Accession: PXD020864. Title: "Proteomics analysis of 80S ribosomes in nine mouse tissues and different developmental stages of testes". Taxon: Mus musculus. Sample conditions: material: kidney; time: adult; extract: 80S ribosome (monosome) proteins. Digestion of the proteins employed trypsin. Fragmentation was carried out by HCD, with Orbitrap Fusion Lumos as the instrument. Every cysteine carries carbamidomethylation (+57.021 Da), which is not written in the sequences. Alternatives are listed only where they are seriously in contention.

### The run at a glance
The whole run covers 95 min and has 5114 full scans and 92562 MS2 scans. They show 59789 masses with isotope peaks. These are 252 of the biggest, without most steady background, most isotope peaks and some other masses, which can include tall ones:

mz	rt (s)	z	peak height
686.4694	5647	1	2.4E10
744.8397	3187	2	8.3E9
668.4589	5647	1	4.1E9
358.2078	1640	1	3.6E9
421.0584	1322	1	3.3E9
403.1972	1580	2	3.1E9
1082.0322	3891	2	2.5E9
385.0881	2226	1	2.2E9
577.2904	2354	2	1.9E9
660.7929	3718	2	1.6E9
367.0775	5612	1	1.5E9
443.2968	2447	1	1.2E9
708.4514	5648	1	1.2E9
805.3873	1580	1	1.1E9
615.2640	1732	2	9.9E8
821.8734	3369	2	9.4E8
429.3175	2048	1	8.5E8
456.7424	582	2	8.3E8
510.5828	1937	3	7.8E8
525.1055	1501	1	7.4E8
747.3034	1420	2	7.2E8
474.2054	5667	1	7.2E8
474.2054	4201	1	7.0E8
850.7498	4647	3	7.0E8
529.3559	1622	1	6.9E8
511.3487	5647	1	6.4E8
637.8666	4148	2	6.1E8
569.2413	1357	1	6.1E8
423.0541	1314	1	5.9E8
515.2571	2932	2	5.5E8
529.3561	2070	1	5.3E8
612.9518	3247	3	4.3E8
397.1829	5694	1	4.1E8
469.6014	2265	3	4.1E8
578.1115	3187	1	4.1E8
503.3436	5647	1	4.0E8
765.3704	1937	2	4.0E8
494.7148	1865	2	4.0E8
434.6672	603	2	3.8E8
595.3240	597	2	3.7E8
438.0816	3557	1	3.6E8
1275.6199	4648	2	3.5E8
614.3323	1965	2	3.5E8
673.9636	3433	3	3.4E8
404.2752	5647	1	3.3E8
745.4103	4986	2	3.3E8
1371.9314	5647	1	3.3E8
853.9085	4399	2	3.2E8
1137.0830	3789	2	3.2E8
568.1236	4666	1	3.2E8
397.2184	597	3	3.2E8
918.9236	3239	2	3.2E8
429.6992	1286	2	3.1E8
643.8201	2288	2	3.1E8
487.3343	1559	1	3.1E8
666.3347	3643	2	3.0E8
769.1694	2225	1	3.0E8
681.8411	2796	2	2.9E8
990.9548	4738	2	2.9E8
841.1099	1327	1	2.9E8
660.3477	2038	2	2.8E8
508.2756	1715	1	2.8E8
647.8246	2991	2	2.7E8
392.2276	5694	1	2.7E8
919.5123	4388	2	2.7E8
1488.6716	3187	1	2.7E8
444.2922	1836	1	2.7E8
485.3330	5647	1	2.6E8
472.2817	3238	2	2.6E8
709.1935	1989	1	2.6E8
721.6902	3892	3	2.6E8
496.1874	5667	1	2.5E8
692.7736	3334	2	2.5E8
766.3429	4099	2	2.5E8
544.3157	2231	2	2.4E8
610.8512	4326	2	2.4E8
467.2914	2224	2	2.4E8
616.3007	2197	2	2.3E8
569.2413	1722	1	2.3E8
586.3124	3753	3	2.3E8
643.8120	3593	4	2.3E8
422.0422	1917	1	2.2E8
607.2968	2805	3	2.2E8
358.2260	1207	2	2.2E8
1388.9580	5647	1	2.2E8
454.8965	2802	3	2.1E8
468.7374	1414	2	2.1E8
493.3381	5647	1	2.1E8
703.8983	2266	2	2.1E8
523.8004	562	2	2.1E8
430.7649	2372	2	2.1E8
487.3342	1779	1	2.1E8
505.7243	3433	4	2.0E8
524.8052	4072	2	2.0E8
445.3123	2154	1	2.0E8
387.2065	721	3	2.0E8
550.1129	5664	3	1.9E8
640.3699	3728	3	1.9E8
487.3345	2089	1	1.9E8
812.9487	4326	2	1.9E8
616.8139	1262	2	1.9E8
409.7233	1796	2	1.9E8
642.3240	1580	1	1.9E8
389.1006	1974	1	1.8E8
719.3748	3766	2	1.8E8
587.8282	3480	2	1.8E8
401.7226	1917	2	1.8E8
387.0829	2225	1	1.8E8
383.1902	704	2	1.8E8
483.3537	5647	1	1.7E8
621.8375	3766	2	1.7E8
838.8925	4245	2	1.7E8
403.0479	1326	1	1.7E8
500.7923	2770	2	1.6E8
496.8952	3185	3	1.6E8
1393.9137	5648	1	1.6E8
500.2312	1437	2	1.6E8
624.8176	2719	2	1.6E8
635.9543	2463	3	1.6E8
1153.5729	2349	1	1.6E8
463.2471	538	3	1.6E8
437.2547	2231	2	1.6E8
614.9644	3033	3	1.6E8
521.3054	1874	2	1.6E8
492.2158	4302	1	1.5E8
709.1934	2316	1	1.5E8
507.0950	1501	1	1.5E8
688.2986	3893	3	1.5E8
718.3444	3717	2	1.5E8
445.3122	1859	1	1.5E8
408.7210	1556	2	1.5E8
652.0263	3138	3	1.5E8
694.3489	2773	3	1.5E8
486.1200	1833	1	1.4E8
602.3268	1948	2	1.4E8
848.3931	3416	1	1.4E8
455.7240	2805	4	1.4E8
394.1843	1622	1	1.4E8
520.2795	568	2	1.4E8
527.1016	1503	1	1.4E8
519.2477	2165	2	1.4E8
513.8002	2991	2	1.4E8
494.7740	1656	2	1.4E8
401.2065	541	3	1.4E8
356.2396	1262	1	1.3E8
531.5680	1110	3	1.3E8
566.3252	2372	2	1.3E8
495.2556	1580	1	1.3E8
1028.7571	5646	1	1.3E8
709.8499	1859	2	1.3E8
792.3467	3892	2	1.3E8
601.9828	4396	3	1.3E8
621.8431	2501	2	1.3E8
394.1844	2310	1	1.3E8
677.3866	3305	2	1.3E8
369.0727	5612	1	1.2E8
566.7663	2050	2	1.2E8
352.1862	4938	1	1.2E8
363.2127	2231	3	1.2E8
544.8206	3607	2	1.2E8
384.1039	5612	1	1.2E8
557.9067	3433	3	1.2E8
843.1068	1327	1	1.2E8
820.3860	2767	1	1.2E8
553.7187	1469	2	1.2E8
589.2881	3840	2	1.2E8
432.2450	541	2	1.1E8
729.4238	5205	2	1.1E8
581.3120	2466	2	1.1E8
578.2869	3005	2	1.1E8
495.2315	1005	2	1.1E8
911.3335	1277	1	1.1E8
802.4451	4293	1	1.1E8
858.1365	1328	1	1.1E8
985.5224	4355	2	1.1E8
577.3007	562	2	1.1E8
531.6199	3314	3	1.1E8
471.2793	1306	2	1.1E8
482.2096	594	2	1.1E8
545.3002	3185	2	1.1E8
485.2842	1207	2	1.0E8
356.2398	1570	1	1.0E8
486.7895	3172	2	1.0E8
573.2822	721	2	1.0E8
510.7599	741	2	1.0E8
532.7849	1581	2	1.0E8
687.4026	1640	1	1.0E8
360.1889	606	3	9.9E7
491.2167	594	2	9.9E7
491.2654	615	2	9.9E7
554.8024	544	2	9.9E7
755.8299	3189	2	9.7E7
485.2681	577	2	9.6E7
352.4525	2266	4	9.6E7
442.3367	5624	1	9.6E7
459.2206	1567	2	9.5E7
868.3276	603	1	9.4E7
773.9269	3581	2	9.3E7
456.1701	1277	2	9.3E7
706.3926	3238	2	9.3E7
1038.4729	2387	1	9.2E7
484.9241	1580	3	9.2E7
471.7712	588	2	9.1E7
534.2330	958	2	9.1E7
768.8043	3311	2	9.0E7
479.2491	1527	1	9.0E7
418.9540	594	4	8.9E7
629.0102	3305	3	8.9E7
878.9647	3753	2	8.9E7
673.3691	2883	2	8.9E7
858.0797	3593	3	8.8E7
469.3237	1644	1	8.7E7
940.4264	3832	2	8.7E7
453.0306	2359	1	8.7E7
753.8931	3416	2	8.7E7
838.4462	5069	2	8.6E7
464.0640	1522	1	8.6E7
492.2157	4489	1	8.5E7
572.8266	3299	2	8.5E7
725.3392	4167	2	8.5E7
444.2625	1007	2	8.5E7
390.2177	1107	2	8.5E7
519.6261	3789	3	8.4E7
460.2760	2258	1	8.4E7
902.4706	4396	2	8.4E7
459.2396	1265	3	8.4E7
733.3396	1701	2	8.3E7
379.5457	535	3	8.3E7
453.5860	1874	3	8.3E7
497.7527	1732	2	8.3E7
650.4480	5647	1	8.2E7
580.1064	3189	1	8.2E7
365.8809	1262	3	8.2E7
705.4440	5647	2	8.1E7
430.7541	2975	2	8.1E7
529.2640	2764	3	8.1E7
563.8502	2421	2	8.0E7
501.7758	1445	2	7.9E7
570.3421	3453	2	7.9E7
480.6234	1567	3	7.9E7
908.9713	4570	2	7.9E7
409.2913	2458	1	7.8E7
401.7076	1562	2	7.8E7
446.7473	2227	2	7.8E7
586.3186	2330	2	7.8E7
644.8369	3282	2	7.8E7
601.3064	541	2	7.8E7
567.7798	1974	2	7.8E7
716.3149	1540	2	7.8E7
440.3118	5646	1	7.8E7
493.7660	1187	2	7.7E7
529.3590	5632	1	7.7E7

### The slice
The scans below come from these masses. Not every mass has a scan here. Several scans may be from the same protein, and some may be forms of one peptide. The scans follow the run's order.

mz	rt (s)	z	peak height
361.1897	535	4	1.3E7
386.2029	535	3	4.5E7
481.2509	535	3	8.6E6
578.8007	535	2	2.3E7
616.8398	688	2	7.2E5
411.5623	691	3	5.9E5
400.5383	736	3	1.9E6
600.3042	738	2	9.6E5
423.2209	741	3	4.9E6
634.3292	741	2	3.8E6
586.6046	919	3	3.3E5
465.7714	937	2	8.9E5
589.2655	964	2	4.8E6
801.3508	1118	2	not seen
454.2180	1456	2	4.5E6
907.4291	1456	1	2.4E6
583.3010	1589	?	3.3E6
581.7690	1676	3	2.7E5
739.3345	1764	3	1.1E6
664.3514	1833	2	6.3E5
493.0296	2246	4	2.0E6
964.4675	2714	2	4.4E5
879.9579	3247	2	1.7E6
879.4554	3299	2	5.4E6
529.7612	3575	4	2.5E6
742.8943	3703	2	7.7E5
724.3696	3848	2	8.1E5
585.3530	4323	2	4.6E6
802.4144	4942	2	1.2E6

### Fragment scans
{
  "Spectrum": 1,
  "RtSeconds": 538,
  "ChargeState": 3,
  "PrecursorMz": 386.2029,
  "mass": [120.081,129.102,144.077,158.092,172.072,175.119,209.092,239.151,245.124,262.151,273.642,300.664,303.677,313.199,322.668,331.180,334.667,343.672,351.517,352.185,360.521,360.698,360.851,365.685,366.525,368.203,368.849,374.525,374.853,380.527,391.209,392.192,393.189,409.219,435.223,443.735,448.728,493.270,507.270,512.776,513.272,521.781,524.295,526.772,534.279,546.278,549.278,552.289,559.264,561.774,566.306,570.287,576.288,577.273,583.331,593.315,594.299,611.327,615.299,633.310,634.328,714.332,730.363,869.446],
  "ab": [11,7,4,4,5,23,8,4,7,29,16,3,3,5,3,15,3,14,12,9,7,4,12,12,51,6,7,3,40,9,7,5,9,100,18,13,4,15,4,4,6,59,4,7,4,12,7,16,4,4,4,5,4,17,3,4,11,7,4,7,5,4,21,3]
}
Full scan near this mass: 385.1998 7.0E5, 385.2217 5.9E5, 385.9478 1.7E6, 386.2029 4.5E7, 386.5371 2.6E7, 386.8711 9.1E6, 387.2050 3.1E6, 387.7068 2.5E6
Peak assignments: 409.22 -> y3, 521.78 -> y9++, 262.15 -> y2, 175.12 -> y1, 730.36 -> y6, 435.22 -> y7-NH3++, 273.64 -> y4++, 493.27 -> y8++, 443.74 -> y7++, 365.69 -> y6++, 546.28 -> y4, 120.08 -> imm F, 594.30 -> b6-NH3, 380.53 -> parent-NH3+++, 391.21 -> y3-H2O, 611.33 -> b6, 245.12 -> y2-NH3, 633.31 -> y5, 513.27 -> y9-NH3++, 392.19 -> y3-NH3, 172.07 -> b2, 313.20 -> int(GVR), 615.30 -> y5-H2O, 144.08 -> a2, 524.30 -> b5, 158.09 -> y1-NH3, 507.27 -> b5-NH3, 593.32 -> b6-H2O, 512.78 -> y9-H2O++, 583.33 -> a6, 869.45 -> y7-NH3
Top hit: NGVRPSHFSR (0.99)
Protein: Small ribosomal subunit protein eS19 (Rps19, Q9CZX8)

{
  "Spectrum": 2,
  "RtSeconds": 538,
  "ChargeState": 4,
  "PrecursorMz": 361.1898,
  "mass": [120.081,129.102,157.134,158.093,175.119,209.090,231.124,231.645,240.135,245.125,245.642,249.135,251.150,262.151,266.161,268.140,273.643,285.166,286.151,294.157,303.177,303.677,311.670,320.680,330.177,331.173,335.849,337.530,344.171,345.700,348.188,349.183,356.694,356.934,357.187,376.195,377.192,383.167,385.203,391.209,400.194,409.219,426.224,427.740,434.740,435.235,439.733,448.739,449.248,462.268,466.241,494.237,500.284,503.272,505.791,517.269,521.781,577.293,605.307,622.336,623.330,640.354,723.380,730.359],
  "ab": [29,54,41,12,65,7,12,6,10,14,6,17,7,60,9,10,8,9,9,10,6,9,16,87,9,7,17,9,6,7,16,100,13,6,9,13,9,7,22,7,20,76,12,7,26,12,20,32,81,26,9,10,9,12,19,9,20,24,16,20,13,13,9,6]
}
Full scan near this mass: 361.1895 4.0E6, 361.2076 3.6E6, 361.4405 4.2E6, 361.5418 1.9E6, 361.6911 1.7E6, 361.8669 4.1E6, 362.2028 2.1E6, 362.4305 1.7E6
Against scan 1, this peptide measures about 285.14 Da heavier. The peaks in common include scan 1's y1, y2, y3, y4++, y6 and y9++.
Peak assignments: 409.22 -> y3, 175.12 -> y1, 262.15 -> y2, 448.74 -> b8++, 120.08 -> imm F, 400.19 -> b3, 439.73 -> b8-H2O++, 521.78 -> y9++, 348.19 -> y9+++, 245.13 -> y2-NH3, 356.69 -> b6++, 158.09 -> y1-NH3, 268.14 -> b2-NH3, 517.27 -> b9++, 357.19 -> parent-NH3++++ iso1, 285.17 -> b2, 273.64 -> y4++, 391.21 -> y3-H2O, 383.17 -> b3-NH3, 730.36 -> y6, 356.93 -> parent-NH3++++
Top hit: QRN[+0.9840]GVRPSHFSR (0.90); Q[+0.9840]RNGVRPSHFSR (0.05)
Positional isomers that this scan does not fully resolve.
Protein: Small ribosomal subunit protein eS19 (Rps19, Q9CZX8)

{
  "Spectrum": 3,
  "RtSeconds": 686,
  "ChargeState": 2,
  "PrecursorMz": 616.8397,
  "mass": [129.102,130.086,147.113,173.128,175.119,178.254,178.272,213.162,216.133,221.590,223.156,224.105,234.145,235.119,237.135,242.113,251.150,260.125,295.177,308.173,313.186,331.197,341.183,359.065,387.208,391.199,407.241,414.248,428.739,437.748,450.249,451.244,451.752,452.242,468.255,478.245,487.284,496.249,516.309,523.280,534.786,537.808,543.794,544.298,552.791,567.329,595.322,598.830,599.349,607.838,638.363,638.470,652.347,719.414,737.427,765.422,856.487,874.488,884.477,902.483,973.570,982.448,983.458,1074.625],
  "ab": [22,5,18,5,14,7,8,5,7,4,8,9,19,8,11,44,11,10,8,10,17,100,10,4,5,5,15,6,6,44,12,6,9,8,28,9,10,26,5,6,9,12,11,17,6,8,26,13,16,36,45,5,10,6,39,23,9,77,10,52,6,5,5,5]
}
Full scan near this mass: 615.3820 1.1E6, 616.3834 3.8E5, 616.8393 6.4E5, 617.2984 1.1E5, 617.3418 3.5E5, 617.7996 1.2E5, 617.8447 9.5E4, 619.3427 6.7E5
Peak assignments: 331.20 -> y3, 874.49 -> y8, 902.48 -> b9, 638.36 -> y6, 242.11 -> b3-H2O, 437.75 -> y8++, 737.43 -> y7, 607.84 -> parent-H2O++, 468.26 -> y4, 595.32 -> b6, 496.25 -> b5, 765.42 -> b8, 129.10 -> y1-H2O, 234.15 -> y2, 147.11 -> y1, 313.19 -> y3-H2O, 407.24 -> int(HVGI), 537.81 -> y10++, 450.25 -> y4-H2O, 543.79 -> b11++, 251.15 -> int(IH), 237.14 -> int(VH), 341.18 -> b4-H2O, 884.48 -> b9-H2O, 260.13 -> b3, 652.35 -> b7, 487.28 -> y9++, 308.17 -> int(GIH), 534.79 -> b11-H2O++, 451.75 -> b9++, 856.49 -> y8-H2O, 478.25 -> b5-H2O, 235.12 -> int(HP), 223.16 -> int(IH-CO), 567.33 -> a6, 216.13 -> y2-H2O, 428.74 -> y8-H2O++, 973.57 -> y9, 719.41 -> y7-H2O, 130.09 -> y1-NH3
Top hit: GTTVHVGIHPSK (0.99)
Protein: Large ribosomal subunit protein uL24 (Rpl26, P61255)

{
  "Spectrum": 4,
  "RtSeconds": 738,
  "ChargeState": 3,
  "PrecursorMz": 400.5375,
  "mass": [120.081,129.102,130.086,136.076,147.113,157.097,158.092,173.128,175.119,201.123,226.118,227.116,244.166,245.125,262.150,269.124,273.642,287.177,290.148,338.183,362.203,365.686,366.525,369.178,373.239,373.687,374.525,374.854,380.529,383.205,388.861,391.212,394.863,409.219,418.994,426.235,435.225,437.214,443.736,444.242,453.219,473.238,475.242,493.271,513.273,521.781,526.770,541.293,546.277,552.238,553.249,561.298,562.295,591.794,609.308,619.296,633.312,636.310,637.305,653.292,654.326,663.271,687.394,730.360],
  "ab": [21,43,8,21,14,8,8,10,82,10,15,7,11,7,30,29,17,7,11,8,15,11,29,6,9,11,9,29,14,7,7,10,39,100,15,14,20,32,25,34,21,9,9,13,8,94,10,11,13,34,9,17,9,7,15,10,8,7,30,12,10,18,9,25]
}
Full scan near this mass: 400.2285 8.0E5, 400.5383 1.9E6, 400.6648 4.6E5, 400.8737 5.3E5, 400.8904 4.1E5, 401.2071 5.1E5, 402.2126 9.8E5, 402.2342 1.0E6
Compared with scan 1, this peptide measures about 43.00 Da heavier. The peaks in common include scan 1's y4, y4++, y5, y6, y6++, y7++, y8++ and y9++. Moved by the same mass: that scan's b6 to 654.33.
Peak assignments: 409.22 -> y3, 521.78 -> y9++, 175.12 -> y1, 129.10 -> int(GV-CO), 394.86 -> parent-NH3+++, 637.31 -> b6-NH3, 262.15 -> y2, 730.36 -> y6, 443.74 -> y7++, 453.22 -> b4-NH3, 120.08 -> imm F, 435.23 -> y7-NH3++, 273.64 -> y4++, 493.27 -> y8++, 546.28 -> y4, 365.69 -> y6++, 391.21 -> y3-H2O, 654.33 -> b6, 513.27 -> y9-NH3++, 633.31 -> y5, 157.10 -> int(GV), 158.09 -> y1-NH3, 245.13 -> y2-NH3, 227.12 -> b4-NH3++
Top hit: [+43.0058]-NGVRPSHFSR (0.90)
Protein: Small ribosomal subunit protein eS19 (Rps19, Q9CZX8)

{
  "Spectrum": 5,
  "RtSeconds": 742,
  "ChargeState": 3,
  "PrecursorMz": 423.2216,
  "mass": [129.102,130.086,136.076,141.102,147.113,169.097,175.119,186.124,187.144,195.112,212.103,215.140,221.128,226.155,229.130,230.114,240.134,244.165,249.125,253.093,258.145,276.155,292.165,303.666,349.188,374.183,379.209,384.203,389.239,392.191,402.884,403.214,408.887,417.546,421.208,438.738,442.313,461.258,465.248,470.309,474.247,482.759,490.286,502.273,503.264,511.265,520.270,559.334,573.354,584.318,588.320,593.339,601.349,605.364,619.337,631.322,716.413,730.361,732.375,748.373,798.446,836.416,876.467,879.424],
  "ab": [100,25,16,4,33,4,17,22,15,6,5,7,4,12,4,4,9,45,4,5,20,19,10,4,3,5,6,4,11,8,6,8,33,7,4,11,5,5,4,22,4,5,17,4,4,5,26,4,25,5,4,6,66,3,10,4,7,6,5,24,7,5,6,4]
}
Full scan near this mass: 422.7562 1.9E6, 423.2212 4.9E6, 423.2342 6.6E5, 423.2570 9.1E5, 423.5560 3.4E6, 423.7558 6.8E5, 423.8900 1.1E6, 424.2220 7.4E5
Peak assignments: 129.10 -> y1-H2O, 147.11 -> y1, 520.27 -> y8++, 130.09 -> y1-NH3, 748.37 -> y6, 258.15 -> y2-H2O, 276.16 -> y2, 490.29 -> y4, 136.08 -> imm Y, 389.24 -> y3, 438.74 -> y7++, 619.34 -> y5, 392.19 -> b3, 417.55 -> parent-NH3+++, 730.36 -> y6-H2O, 876.47 -> y7, 212.10 -> b2-NH3, 511.27 -> y8-H2O++, 584.32 -> y9++, 374.18 -> b3-H2O, 502.27 -> b4-H2O, 421.21 -> int(YKE), 631.32 -> b5-H2O, 503.26 -> b4-NH3, 879.42 -> b7, 229.13 -> b2
Top hit: [+43.0058]-GKYKEETIEK (0.85)
Protein: Large ribosomal subunit protein uL24 (Rpl26, P61255)

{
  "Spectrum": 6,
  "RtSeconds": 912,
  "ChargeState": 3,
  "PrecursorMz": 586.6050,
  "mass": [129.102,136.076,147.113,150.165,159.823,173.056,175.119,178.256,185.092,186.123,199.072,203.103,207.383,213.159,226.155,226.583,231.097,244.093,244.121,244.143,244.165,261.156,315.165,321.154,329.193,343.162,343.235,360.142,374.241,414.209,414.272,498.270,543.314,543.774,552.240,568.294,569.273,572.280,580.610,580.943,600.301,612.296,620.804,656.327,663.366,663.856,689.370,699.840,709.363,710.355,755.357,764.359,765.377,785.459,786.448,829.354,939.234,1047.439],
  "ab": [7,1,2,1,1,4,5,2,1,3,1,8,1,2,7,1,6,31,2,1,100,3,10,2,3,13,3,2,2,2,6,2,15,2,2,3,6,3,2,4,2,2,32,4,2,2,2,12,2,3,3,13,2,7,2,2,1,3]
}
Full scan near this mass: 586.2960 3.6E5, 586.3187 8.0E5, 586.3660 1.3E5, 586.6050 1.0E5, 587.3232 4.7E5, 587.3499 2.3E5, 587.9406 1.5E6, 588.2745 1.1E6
Peak assignments: 620.80 -> y13++, 244.09 -> int(GAD), 764.36 -> y16++, 699.84 -> y15++, 203.10 -> a2, 231.10 -> b2, 175.12 -> y1, 580.94 -> parent-H2O+++ iso1, 656.33 -> y14++, 755.36 -> y16-H2O++, 572.28 -> y12++, 580.61 -> parent-H2O+++, 360.14 -> b3, 689.37 -> y6, 543.77 -> y11++, 612.30 -> y13-NH3++
Top hit: TEESAPGPGGADAASERR (0.90)
Protein: Multidrug and toxin extrusion protein 1 (Slc47a1, Q8K0H1)

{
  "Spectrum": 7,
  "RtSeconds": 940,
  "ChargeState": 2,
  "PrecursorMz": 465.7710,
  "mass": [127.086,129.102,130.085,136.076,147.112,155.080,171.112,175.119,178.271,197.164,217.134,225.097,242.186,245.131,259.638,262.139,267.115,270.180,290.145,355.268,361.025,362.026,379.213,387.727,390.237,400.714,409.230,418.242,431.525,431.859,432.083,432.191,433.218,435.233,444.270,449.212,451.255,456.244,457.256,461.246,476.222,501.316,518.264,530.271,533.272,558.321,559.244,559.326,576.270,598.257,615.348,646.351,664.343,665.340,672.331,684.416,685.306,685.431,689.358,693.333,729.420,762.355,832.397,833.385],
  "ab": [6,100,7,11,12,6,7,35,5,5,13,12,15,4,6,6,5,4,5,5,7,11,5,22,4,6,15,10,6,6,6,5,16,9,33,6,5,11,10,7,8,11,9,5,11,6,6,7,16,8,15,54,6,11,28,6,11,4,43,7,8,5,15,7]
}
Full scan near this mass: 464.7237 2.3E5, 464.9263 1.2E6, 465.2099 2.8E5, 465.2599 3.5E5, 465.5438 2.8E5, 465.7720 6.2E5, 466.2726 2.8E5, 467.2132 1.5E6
Peak assignments: 689.36 -> y5, 175.12 -> y1, 672.33 -> y5-NH3, 576.27 -> y4, 409.23 -> y6++, 242.19 -> b2, 457.26 -> parent-NH3++, 461.25 -> y3, 400.71 -> y6-NH3++, 559.24 -> y4-NH3, 290.15 -> y2, 355.27 -> b3
Top hit: LKLDK[+43.0058]DR (0.90)
Protein: Large ribosomal subunit protein uL24 (Rpl26, P61255)

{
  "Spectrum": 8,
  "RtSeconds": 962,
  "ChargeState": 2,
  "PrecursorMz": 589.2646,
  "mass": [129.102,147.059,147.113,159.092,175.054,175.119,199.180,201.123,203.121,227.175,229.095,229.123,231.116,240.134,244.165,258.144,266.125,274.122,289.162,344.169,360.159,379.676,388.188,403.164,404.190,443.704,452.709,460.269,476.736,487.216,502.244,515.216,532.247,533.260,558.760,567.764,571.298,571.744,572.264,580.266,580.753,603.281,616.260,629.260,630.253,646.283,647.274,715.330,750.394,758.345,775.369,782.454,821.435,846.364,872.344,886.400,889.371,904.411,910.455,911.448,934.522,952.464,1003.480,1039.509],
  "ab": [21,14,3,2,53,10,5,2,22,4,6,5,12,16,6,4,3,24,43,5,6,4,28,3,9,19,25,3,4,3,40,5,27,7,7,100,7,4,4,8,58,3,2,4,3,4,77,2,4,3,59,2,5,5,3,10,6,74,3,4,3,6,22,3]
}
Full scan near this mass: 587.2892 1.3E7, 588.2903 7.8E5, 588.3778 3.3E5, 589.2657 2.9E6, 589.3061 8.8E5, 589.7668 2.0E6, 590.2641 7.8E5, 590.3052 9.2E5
Peak assignments: 647.27 -> y6, 904.41 -> y8, 775.37 -> y7, 580.75 -> parent-NH3++, 175.05 -> b1, 289.16 -> y3, 502.24 -> y9++, 388.19 -> y7++, 532.25 -> y5, 452.71 -> y8++, 274.12 -> b2, 1003.48 -> y9, 443.70 -> y8-H2O++, 240.13 -> int(EK-H2O), 147.06 -> a1, 175.12 -> y1, 886.40 -> y8-H2O, 404.19 -> y4, 580.27 -> parent-H2O++, 889.37 -> b7, 515.22 -> y5-NH3, 258.14 -> int(EK), 646.28 -> b5, 629.26 -> b5-NH3, 379.68 -> y7-NH3++, 630.25 -> y6-NH3, 403.16 -> b3, 758.35 -> y7-NH3, 487.22 -> int(KDQD), 872.34 -> b7-NH3
Top hit: [+43.0058]-MVEKDQDGGR (0.90)
Protein: Small ribosomal subunit protein eS19 (Rps19, Q9CZX8)

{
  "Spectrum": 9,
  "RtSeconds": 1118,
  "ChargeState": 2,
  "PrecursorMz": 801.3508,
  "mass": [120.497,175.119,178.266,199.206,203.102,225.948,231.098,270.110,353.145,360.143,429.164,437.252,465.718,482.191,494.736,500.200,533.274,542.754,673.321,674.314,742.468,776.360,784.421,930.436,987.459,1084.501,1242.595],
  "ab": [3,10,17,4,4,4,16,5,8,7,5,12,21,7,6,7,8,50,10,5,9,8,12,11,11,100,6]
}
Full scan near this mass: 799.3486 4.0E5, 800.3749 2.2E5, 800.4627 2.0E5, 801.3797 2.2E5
Relative to scan 6, this peptide measures about 156.11 Da lighter. The peaks in common include that scan's b2, b3 and y1. Moved by the same mass, divided by the ion's charge: scan 6's y6 to 533.27 (y5 here), y11++ to 465.72 (y10++ here), y13++ to 542.75 (y12++ here).
Peak assignments: 1084.50 -> y12, 542.75 -> y12++, 465.72 -> y10++, 231.10 -> b2, 930.44 -> y10, 987.46 -> y11, 175.12 -> y1, 533.27 -> y5, 776.36 -> y8, 360.14 -> b3, 500.20 -> b5-H2O, 1242.60 -> y14, 429.16 -> b4-H2O, 203.10 -> a2
Top hit: TEESAPGPGGADAASER (0.99)
Protein: Multidrug and toxin extrusion protein 1 (Slc47a1, Q8K0H1)

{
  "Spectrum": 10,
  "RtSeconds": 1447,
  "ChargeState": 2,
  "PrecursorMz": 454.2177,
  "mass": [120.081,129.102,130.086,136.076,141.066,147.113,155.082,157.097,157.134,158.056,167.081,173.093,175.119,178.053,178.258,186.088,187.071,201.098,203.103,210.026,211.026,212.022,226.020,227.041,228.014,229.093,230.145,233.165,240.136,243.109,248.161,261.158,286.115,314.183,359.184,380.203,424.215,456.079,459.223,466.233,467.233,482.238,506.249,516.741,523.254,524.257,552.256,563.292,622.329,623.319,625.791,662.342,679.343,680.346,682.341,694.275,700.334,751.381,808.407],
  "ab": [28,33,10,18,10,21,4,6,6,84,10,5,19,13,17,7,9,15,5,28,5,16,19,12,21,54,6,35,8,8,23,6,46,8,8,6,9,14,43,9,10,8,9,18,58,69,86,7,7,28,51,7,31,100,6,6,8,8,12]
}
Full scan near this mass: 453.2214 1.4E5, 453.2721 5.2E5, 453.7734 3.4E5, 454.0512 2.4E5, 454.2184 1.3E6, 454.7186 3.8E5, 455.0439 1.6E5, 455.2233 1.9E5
Peak assignments: 158.06 -> b2, 523.25 -> y5, 229.09 -> b3, 286.12 -> b4, 129.10 -> y1-H2O, 679.34 -> y7, 248.16 -> y2, 147.11 -> y1, 201.10 -> a3, 130.09 -> y1-NH3, 466.23 -> y4, 622.33 -> y6, 186.09 -> int(GAG)
Top hit: [+43.0058]-GGAGVGSMTK (0.90)
Protein: Small ribosomal subunit protein eS19 (Rps19, Q9CZX8)

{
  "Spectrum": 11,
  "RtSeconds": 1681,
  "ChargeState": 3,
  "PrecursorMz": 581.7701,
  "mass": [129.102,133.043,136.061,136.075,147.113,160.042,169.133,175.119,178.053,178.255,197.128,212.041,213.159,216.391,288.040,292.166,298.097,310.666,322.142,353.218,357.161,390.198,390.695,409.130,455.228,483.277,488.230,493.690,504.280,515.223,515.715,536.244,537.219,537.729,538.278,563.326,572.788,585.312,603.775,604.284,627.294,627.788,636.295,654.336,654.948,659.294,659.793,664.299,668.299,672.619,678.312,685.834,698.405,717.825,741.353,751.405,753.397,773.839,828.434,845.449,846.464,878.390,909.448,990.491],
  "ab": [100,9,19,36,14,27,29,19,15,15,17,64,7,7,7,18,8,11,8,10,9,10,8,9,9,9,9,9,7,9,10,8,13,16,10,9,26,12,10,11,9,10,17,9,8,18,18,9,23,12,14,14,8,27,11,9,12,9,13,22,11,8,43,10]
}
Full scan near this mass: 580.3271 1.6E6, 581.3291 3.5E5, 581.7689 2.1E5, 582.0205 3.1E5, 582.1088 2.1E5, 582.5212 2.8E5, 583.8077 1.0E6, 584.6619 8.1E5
Peak assignments: none
Top hit: unassigned

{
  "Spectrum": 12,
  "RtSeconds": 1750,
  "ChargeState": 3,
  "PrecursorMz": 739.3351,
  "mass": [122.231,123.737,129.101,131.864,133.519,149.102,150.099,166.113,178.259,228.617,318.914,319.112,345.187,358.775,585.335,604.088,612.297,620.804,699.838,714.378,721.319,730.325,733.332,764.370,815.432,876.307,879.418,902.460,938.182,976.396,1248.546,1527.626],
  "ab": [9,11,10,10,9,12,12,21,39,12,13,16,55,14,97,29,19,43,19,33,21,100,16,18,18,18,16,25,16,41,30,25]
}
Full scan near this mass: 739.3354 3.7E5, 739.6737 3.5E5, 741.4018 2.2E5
Compared with scan 6, the neutral mass is about 458.19 Da heavier. Shared peaks include that scan's y13++, y15++ and y16++.
Peak assignments: 345.19 -> y6++, 620.80 -> y13++, 976.40 -> b8, 1527.63 -> b15, 166.11 -> y2++, 612.30 -> y13-NH3++, 699.84 -> y15++, 764.37 -> y16++, 733.33 -> parent-H2O+++, 879.42 -> y18++
Top hit: [+42.0106]-MERTEESAPGPGGADAASERR (0.90)
Protein: Multidrug and toxin extrusion protein 1 (Slc47a1, Q8K0H1)

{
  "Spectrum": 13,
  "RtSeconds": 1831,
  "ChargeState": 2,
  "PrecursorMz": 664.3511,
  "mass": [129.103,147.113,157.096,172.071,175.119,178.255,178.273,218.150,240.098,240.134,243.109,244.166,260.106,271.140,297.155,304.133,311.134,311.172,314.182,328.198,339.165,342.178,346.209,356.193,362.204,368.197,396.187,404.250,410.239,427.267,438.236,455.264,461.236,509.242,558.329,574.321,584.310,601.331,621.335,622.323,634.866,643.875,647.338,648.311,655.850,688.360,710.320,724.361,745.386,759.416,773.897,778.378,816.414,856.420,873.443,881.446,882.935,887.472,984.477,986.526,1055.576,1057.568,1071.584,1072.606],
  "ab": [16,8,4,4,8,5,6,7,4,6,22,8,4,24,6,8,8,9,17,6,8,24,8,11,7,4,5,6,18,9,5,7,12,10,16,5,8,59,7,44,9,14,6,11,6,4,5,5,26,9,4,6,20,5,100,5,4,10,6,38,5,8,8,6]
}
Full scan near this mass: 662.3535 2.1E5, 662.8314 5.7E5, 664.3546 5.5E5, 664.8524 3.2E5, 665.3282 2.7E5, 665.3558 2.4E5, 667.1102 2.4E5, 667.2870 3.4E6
Peak assignments: 873.44 -> y9, 986.53 -> y10, 745.39 -> y7, 271.14 -> b3, 342.18 -> b4, 243.11 -> int(GNA), 314.18 -> a4, 129.10 -> a2, 461.24 -> y4, 356.19 -> int(GNAL), 427.27 -> a5, 1057.57 -> y11, 147.11 -> y1, 346.21 -> y3, 455.26 -> b5, 218.15 -> y2, 328.20 -> y3-H2O, 574.32 -> y5, 856.42 -> y9-NH3, 438.24 -> b5-NH3, 157.10 -> b2, 688.36 -> y6, 172.07 -> int(GN)
Top hit: VGNALGAGNIDQAK (0.99)
Protein: Multidrug and toxin extrusion protein 1 (Slc47a1, Q8K0H1)

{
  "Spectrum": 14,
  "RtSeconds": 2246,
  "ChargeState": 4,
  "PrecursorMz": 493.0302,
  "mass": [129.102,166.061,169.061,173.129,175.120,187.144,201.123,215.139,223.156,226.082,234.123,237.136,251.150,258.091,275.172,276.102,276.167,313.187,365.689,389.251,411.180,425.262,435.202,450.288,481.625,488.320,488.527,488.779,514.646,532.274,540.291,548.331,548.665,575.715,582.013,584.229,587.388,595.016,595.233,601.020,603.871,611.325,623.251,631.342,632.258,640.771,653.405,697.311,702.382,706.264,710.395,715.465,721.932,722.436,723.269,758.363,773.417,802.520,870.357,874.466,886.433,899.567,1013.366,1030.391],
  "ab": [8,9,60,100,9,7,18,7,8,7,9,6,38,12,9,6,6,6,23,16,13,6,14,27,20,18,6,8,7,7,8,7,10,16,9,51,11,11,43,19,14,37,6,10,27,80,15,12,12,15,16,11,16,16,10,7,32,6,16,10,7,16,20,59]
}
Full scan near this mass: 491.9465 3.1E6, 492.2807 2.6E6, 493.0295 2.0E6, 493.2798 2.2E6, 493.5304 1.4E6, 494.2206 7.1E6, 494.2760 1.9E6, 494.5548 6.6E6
Peak assignments: 169.06 -> b2, 450.29 -> y8++, 481.63 -> y13+++, 601.02 -> y17+++, 488.32 -> y4, 899.57 -> y8, 389.25 -> y3, 722.44 -> y13++ iso1, 721.93 -> y13++, 653.41 -> y12++, 603.87 -> y11++, 587.39 -> y5, 548.67 -> y15+++ iso1, 582.01 -> y16+++, 175.12 -> y1, 488.78 -> parent-NH3++++, 548.33 -> y15+++, 226.08 -> b3, 514.65 -> y14+++, 802.52 -> y7, 488.53 -> parent-H2O++++, 313.19 -> int(PSK), 276.17 -> y2
Top hit: AN[-17.0265]GTTVHVGIHPSKVVITR (0.70)
Protein: Large ribosomal subunit protein uL24 (Rpl26, P61255), if the peptide is right

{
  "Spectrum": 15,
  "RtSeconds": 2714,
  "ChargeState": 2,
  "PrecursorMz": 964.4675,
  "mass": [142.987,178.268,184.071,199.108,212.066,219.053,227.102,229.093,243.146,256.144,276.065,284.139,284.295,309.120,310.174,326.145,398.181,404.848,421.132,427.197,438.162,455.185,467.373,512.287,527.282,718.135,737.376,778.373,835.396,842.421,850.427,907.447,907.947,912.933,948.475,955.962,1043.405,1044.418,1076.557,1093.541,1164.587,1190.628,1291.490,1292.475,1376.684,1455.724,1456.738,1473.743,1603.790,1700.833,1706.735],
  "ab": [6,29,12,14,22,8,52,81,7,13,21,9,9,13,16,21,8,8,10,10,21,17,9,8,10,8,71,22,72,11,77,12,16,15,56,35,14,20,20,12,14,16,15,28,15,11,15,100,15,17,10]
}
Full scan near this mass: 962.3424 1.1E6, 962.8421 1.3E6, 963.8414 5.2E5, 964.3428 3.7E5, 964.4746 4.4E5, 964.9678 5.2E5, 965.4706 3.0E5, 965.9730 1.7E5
Peak assignments: 1473.74 -> y12, 229.09 -> b2, 850.43 -> y14++, 835.40 -> y7, 737.38 -> y12++, 948.48 -> y8, 227.10 -> int(PE), 955.96 -> parent-NH3++, 778.37 -> y6, 212.07 -> b2-NH3, 326.15 -> b3, 438.16 -> b4-NH3, 1076.56 -> y9, 455.19 -> b4, 310.17 -> y2, 1190.63 -> y10, 907.95 -> y15++ iso1, 1456.74 -> y12-NH3, 1376.68 -> y11, 199.11 -> int(PE-CO), 256.14 -> int(PW-CO), 309.12 -> b3-NH3, 907.45 -> y15++, 1093.54 -> b9, 1455.72 -> y12-H2O, 284.14 -> int(PW), 398.18 -> int(PWN), 243.15 -> int(NK)
Top hit: NNPEPWNKLGPNEQYK (0.99)
Protein: Cytochrome c oxidase subunit NDUFA4 (Ndufa4, Q62425)

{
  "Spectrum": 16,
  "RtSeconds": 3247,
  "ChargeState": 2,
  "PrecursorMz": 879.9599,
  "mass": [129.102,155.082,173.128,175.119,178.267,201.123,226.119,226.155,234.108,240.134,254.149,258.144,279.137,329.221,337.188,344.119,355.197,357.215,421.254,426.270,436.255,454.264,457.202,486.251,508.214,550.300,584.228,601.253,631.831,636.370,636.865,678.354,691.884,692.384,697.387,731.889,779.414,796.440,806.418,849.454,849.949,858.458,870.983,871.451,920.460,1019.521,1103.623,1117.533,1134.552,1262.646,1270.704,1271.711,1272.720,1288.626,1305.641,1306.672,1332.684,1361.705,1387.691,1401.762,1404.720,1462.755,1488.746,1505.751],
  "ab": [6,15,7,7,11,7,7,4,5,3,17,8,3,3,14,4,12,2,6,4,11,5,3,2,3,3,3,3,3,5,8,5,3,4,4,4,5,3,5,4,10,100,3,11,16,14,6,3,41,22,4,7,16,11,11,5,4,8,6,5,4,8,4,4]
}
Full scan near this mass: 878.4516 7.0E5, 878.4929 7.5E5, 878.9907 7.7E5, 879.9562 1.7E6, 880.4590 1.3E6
Peak assignments: 1134.55 -> y9, 254.15 -> b3, 920.46 -> y7, 155.08 -> b2, 337.19 -> b4-H2O, 1019.52 -> y8, 355.20 -> b4, 871.45 -> parent-NH3++, 1288.63 -> y10-NH3, 436.26 -> b5-H2O, 1305.64 -> y10, 258.14 -> int(GVT), 175.12 -> y1, 173.13 -> int(VT-CO), 201.12 -> int(VT), 421.25 -> y3, 1387.69 -> y11-NH3, 806.42 -> y6, 454.26 -> b5, 678.35 -> y5, 426.27 -> a5, 1488.75 -> y12-NH3, 226.16 -> a3, 1404.72 -> y11, 1505.75 -> y12, 457.20 -> int(DVNQ), 1117.53 -> y9-NH3, 240.13 -> int(GVT-H2O), 550.30 -> y4, 357.22 -> int(GVTV)
Top hit: PGVTVK[+43.0058]DVNQQEFVR (0.90)
Protein: Small ribosomal subunit protein eS19 (Rps19, Q9CZX8)

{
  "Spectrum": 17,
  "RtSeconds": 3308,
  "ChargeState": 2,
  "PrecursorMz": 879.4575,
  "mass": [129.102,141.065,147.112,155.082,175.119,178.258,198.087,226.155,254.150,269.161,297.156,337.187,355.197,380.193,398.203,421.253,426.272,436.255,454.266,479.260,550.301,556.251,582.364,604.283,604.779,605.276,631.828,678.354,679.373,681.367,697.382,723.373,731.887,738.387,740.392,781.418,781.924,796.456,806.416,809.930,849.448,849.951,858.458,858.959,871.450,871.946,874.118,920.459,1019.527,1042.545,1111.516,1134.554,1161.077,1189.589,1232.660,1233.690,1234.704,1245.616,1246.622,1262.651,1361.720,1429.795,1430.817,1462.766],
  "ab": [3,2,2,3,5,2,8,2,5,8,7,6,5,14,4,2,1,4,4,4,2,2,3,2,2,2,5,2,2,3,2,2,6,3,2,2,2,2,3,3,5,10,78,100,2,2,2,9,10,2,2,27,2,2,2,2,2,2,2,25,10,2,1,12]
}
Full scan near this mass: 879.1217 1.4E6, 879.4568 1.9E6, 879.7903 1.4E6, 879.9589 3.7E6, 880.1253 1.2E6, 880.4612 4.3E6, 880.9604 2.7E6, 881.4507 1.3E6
Compared with scan 16, the neutral mass is about 1.00 Da lighter. Recurring here: that scan's y1, y3, y4, y5, y6, y7, y8 and y9.
Peak assignments: 1134.55 -> y9, 1262.65 -> y10, 1462.77 -> y12, 1019.53 -> y8, 1361.72 -> y11, 920.46 -> y7, 731.89 -> y12++, 175.12 -> y1, 631.83 -> y10++, 681.37 -> y11++, 806.42 -> y6, 809.93 -> y14++, 421.25 -> y3, 781.92 -> y13++ iso1, 678.35 -> y5, 781.42 -> y13++, 1246.62 -> y10-NH3 iso1, 723.37 -> y12-NH3++, 550.30 -> y4, 1245.62 -> y10-NH3
Top hit: [+42.0106]-PGVTVKDVNQQEFVR (0.99)
Protein: Small ribosomal subunit protein eS19 (Rps19, Q9CZX8)

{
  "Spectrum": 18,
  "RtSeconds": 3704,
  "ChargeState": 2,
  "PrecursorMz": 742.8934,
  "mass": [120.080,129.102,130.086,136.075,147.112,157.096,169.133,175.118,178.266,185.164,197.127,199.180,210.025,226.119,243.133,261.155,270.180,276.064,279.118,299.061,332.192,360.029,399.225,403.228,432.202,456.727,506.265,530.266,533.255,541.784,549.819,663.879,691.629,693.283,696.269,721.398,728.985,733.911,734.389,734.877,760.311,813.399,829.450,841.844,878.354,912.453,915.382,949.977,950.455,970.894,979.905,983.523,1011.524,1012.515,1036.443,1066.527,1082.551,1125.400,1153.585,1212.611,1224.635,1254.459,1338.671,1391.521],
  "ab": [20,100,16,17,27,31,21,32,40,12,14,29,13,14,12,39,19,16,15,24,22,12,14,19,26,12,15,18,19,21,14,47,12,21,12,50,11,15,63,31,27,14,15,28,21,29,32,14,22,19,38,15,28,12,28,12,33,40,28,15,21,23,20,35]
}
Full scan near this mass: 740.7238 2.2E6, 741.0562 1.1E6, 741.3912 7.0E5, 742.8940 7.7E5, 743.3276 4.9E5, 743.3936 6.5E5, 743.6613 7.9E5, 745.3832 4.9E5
Peak assignments: 129.10 -> y1-H2O, 734.39 -> parent-NH3++, 663.88 -> y13++, 261.16 -> y2, 1082.55 -> b10, 912.45 -> b8, 1153.59 -> b11, 1011.52 -> b9, 147.11 -> y1, 332.19 -> y3, 541.78 -> b10++, 1224.64 -> b12, 1338.67 -> b13, 403.23 -> y4, 130.09 -> y1-NH3, 829.45 -> y9, 983.52 -> a9, 506.27 -> b9++, 549.82 -> y11++, 456.73 -> b8++
Top hit: [+43.0058]-DLDRIAGQVAAANK (0.60)
Protein: Small ribosomal subunit protein eS19 (Rps19, Q9CZX8), if the peptide is right

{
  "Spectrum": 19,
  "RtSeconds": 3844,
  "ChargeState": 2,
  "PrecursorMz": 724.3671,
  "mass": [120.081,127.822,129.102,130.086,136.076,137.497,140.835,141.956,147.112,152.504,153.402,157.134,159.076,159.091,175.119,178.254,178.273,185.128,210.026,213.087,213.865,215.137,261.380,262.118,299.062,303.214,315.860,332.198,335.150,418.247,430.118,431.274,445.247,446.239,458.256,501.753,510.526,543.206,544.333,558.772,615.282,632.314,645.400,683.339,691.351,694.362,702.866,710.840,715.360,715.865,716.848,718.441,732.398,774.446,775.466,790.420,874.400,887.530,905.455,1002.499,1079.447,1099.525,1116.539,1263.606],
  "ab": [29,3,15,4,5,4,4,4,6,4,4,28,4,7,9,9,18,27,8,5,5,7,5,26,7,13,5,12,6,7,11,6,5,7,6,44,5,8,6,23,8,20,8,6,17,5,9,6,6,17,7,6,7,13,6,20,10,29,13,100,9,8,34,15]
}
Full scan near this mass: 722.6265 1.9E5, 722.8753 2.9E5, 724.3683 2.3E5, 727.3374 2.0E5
Peak assignments: 1002.50 -> y8, 501.75 -> y8++, 1116.54 -> y9, 120.08 -> imm F, 157.13 -> a2, 185.13 -> b2, 262.12 -> int(FN), 558.77 -> y9++, 632.31 -> y10++, 790.42 -> y6, 691.35 -> y5, 715.87 -> parent-NH3++, 1263.61 -> y10, 129.10 -> y1-H2O, 303.21 -> y2, 905.46 -> y7, 332.20 -> b3, 1099.53 -> y9-NH3, 418.25 -> y3, 159.09 -> imm W, 446.24 -> b4, 715.36 -> parent-H2O++, 147.11 -> y1, 213.09 -> int(PD), 130.09 -> y1-NH3
Top hit: ALFNPDVSWDRK (0.99)
Protein: Cytochrome c oxidase subunit NDUFA4 (Ndufa4, Q62425)

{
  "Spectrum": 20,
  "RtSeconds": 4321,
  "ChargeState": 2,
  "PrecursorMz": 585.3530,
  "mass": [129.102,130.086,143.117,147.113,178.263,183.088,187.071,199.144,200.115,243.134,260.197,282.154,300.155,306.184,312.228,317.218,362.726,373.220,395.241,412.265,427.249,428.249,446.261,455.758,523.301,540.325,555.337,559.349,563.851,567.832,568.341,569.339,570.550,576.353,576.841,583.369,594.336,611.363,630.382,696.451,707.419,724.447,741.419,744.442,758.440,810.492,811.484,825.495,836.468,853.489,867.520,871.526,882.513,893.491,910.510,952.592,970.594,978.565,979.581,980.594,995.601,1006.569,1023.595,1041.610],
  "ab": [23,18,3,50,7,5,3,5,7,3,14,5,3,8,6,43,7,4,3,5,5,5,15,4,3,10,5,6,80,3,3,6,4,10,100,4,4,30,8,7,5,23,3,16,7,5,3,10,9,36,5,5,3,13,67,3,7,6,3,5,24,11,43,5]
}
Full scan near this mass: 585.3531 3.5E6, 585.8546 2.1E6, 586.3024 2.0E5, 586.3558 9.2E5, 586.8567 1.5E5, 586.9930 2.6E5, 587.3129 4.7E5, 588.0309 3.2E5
Peak assignments: 576.84 -> parent-NH3++, 910.51 -> b8, 147.11 -> y1, 317.22 -> y3, 1023.60 -> b9, 853.49 -> b7, 611.36 -> b5, 995.60 -> a9, 724.45 -> b6, 129.10 -> y1-H2O, 130.09 -> y1-NH3, 446.26 -> y4, 260.20 -> y2, 893.49 -> b8-NH3, 1006.57 -> b9-NH3, 576.35 -> parent-H2O++, 825.50 -> a7, 540.33 -> b4, 836.47 -> b7-NH3, 630.38 -> y6, 306.18 -> b5++, 970.59 -> y9, 758.44 -> y7, 696.45 -> a6, 362.73 -> b6++, 200.12 -> b1, 559.35 -> y5, 282.15 -> b2-NH3, 871.53 -> y8, 428.25 -> y4-H2O, 427.25 -> b7++, 412.27 -> b3, 707.42 -> b6-NH3, 594.34 -> b5-NH3, 455.76 -> b8++, 583.37 -> a5, 187.07 -> int(EG), 395.24 -> b3-NH3, 243.13 -> int(LE), 741.42 -> y7-NH3, 523.30 -> b4-NH3, 300.16 -> int(LEG), 882.51 -> a8
Top hit: [+43.0058]-RVLQALEGLK (0.90)
Protein: Small ribosomal subunit protein eS19 (Rps19, Q9CZX8)

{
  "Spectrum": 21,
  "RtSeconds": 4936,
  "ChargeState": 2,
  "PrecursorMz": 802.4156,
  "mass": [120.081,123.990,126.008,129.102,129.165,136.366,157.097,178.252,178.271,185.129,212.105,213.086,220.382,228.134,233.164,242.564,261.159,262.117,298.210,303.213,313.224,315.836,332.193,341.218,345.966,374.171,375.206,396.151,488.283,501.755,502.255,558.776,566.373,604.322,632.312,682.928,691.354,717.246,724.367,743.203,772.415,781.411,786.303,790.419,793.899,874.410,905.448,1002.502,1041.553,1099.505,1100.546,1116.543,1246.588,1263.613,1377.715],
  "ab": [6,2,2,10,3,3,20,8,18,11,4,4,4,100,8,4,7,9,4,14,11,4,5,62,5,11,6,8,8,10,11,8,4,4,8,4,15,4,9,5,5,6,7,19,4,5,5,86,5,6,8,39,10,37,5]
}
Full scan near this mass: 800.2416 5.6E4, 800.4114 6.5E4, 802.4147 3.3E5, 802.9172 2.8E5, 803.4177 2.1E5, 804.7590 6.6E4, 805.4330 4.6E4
Compared with scan 19, the neutral mass is about 156.10 Da heavier. The peaks in common include that scan's y6, y7, y8, y8++, y9, y9++, y10 and y10++. Moved by the same mass: scan 19's b2 to 341.22 (b3 here), b3 to 488.28 (b4 here).
Peak assignments: 228.13 -> b2, 1002.50 -> y8, 341.22 -> b3, 1116.54 -> y9, 1263.61 -> y10, 157.10 -> b1, 790.42 -> y6, 691.35 -> y5, 303.21 -> y2, 185.13 -> int(AL), 313.22 -> a3, 502.26 -> y8++ iso1, 501.76 -> y8++, 1246.59 -> y10-NH3, 129.10 -> a1, 724.37 -> y12++, 262.12 -> int(FN), 632.31 -> y10++, 488.28 -> b4, 558.78 -> y9++, 233.16 -> int(LF-CO), 261.16 -> int(LF), 120.08 -> imm F, 1099.51 -> y9-NH3, 375.21 -> int(LFN), 772.42 -> y6-H2O, 905.45 -> y7, 604.32 -> y4, 793.90 -> parent-NH3++, 212.11 -> int(NP), 213.09 -> int(PD)
Top hit: [+43.0058]-LALFNPDVSWDRK (0.90)
Protein: Cytochrome c oxidase subunit NDUFA4 (Ndufa4, Q62425)

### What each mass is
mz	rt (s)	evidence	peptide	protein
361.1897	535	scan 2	QRN[+0.9840]GVRPSHFSR (site uncertain)	Rps19
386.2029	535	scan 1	NGVRPSHFSR	Rps19
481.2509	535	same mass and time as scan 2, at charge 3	QRN[+0.9840]GVRPSHFSR (site uncertain)	Rps19
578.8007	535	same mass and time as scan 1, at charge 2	NGVRPSHFSR	Rps19
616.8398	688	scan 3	GTTVHVGIHPSK	Rpl26
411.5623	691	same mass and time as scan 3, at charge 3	GTTVHVGIHPSK	Rpl26
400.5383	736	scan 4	[+43.0058]-NGVRPSHFSR	Rps19
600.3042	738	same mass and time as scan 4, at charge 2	[+43.0058]-NGVRPSHFSR	Rps19
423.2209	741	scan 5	[+43.0058]-GKYKEETIEK	Rpl26
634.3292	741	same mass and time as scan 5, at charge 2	[+43.0058]-GKYKEETIEK	Rpl26
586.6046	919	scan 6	TEESAPGPGGADAASERR	Slc47a1
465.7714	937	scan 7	LKLDK[+43.0058]DR	Rpl26
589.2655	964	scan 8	[+43.0058]-MVEKDQDGGR	Rps19
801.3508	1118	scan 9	TEESAPGPGGADAASER	Slc47a1
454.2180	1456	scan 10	[+43.0058]-GGAGVGSMTK	Rps19
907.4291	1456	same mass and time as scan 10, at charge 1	[+43.0058]-GGAGVGSMTK	Rps19
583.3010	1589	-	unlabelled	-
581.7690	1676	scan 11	unlabelled	-
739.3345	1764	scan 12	[+42.0106]-MERTEESAPGPGGADAASERR	Slc47a1
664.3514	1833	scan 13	VGNALGAGNIDQAK	Slc47a1
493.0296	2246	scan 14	AN[-17.0265]GTTVHVGIHPSKVVITR (uncertain)	Rpl26, if the peptide is right
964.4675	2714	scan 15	NNPEPWNKLGPNEQYK	Ndufa4
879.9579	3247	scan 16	PGVTVK[+43.0058]DVNQQEFVR	Rps19
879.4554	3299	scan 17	[+42.0106]-PGVTVKDVNQQEFVR	Rps19
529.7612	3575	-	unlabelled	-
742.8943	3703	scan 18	[+43.0058]-DLDRIAGQVAAANK (uncertain)	Rps19, if the peptide is right
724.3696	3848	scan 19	ALFNPDVSWDRK	Ndufa4
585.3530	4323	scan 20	[+43.0058]-RVLQALEGLK	Rps19
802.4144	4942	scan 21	[+43.0058]-LALFNPDVSWDRK	Ndufa4

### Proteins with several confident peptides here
- Scans 1, 2, 4, 8, 10, 16, 17 and 20: 6 peptides of Small ribosomal subunit protein eS19 (Rps19, Q9CZX8). These scans cover residues 2-16, 68-77, 83-94 and 102-121 of its 145 residues. Scan 18 may belong here too.
- Scans 3, 5 and 7: 3 peptides of Large ribosomal subunit protein uL24 (Rpl26, P61255). These scans cover residues 92-103, 109-115 and 133-142 of its 145 residues. Scan 14 may belong here too.
- Scans 6, 9, 12 and 13: 4 peptides of Multidrug and toxin extrusion protein 1 (Slc47a1, Q8K0H1). These scans cover residues 1-21 and 320-333 of its 567 residues.
- Scans 15, 19 and 21: 3 peptides of Cytochrome c oxidase subunit NDUFA4 (Ndufa4, Q62425). These scans cover residues 36-64 of its 82 residues.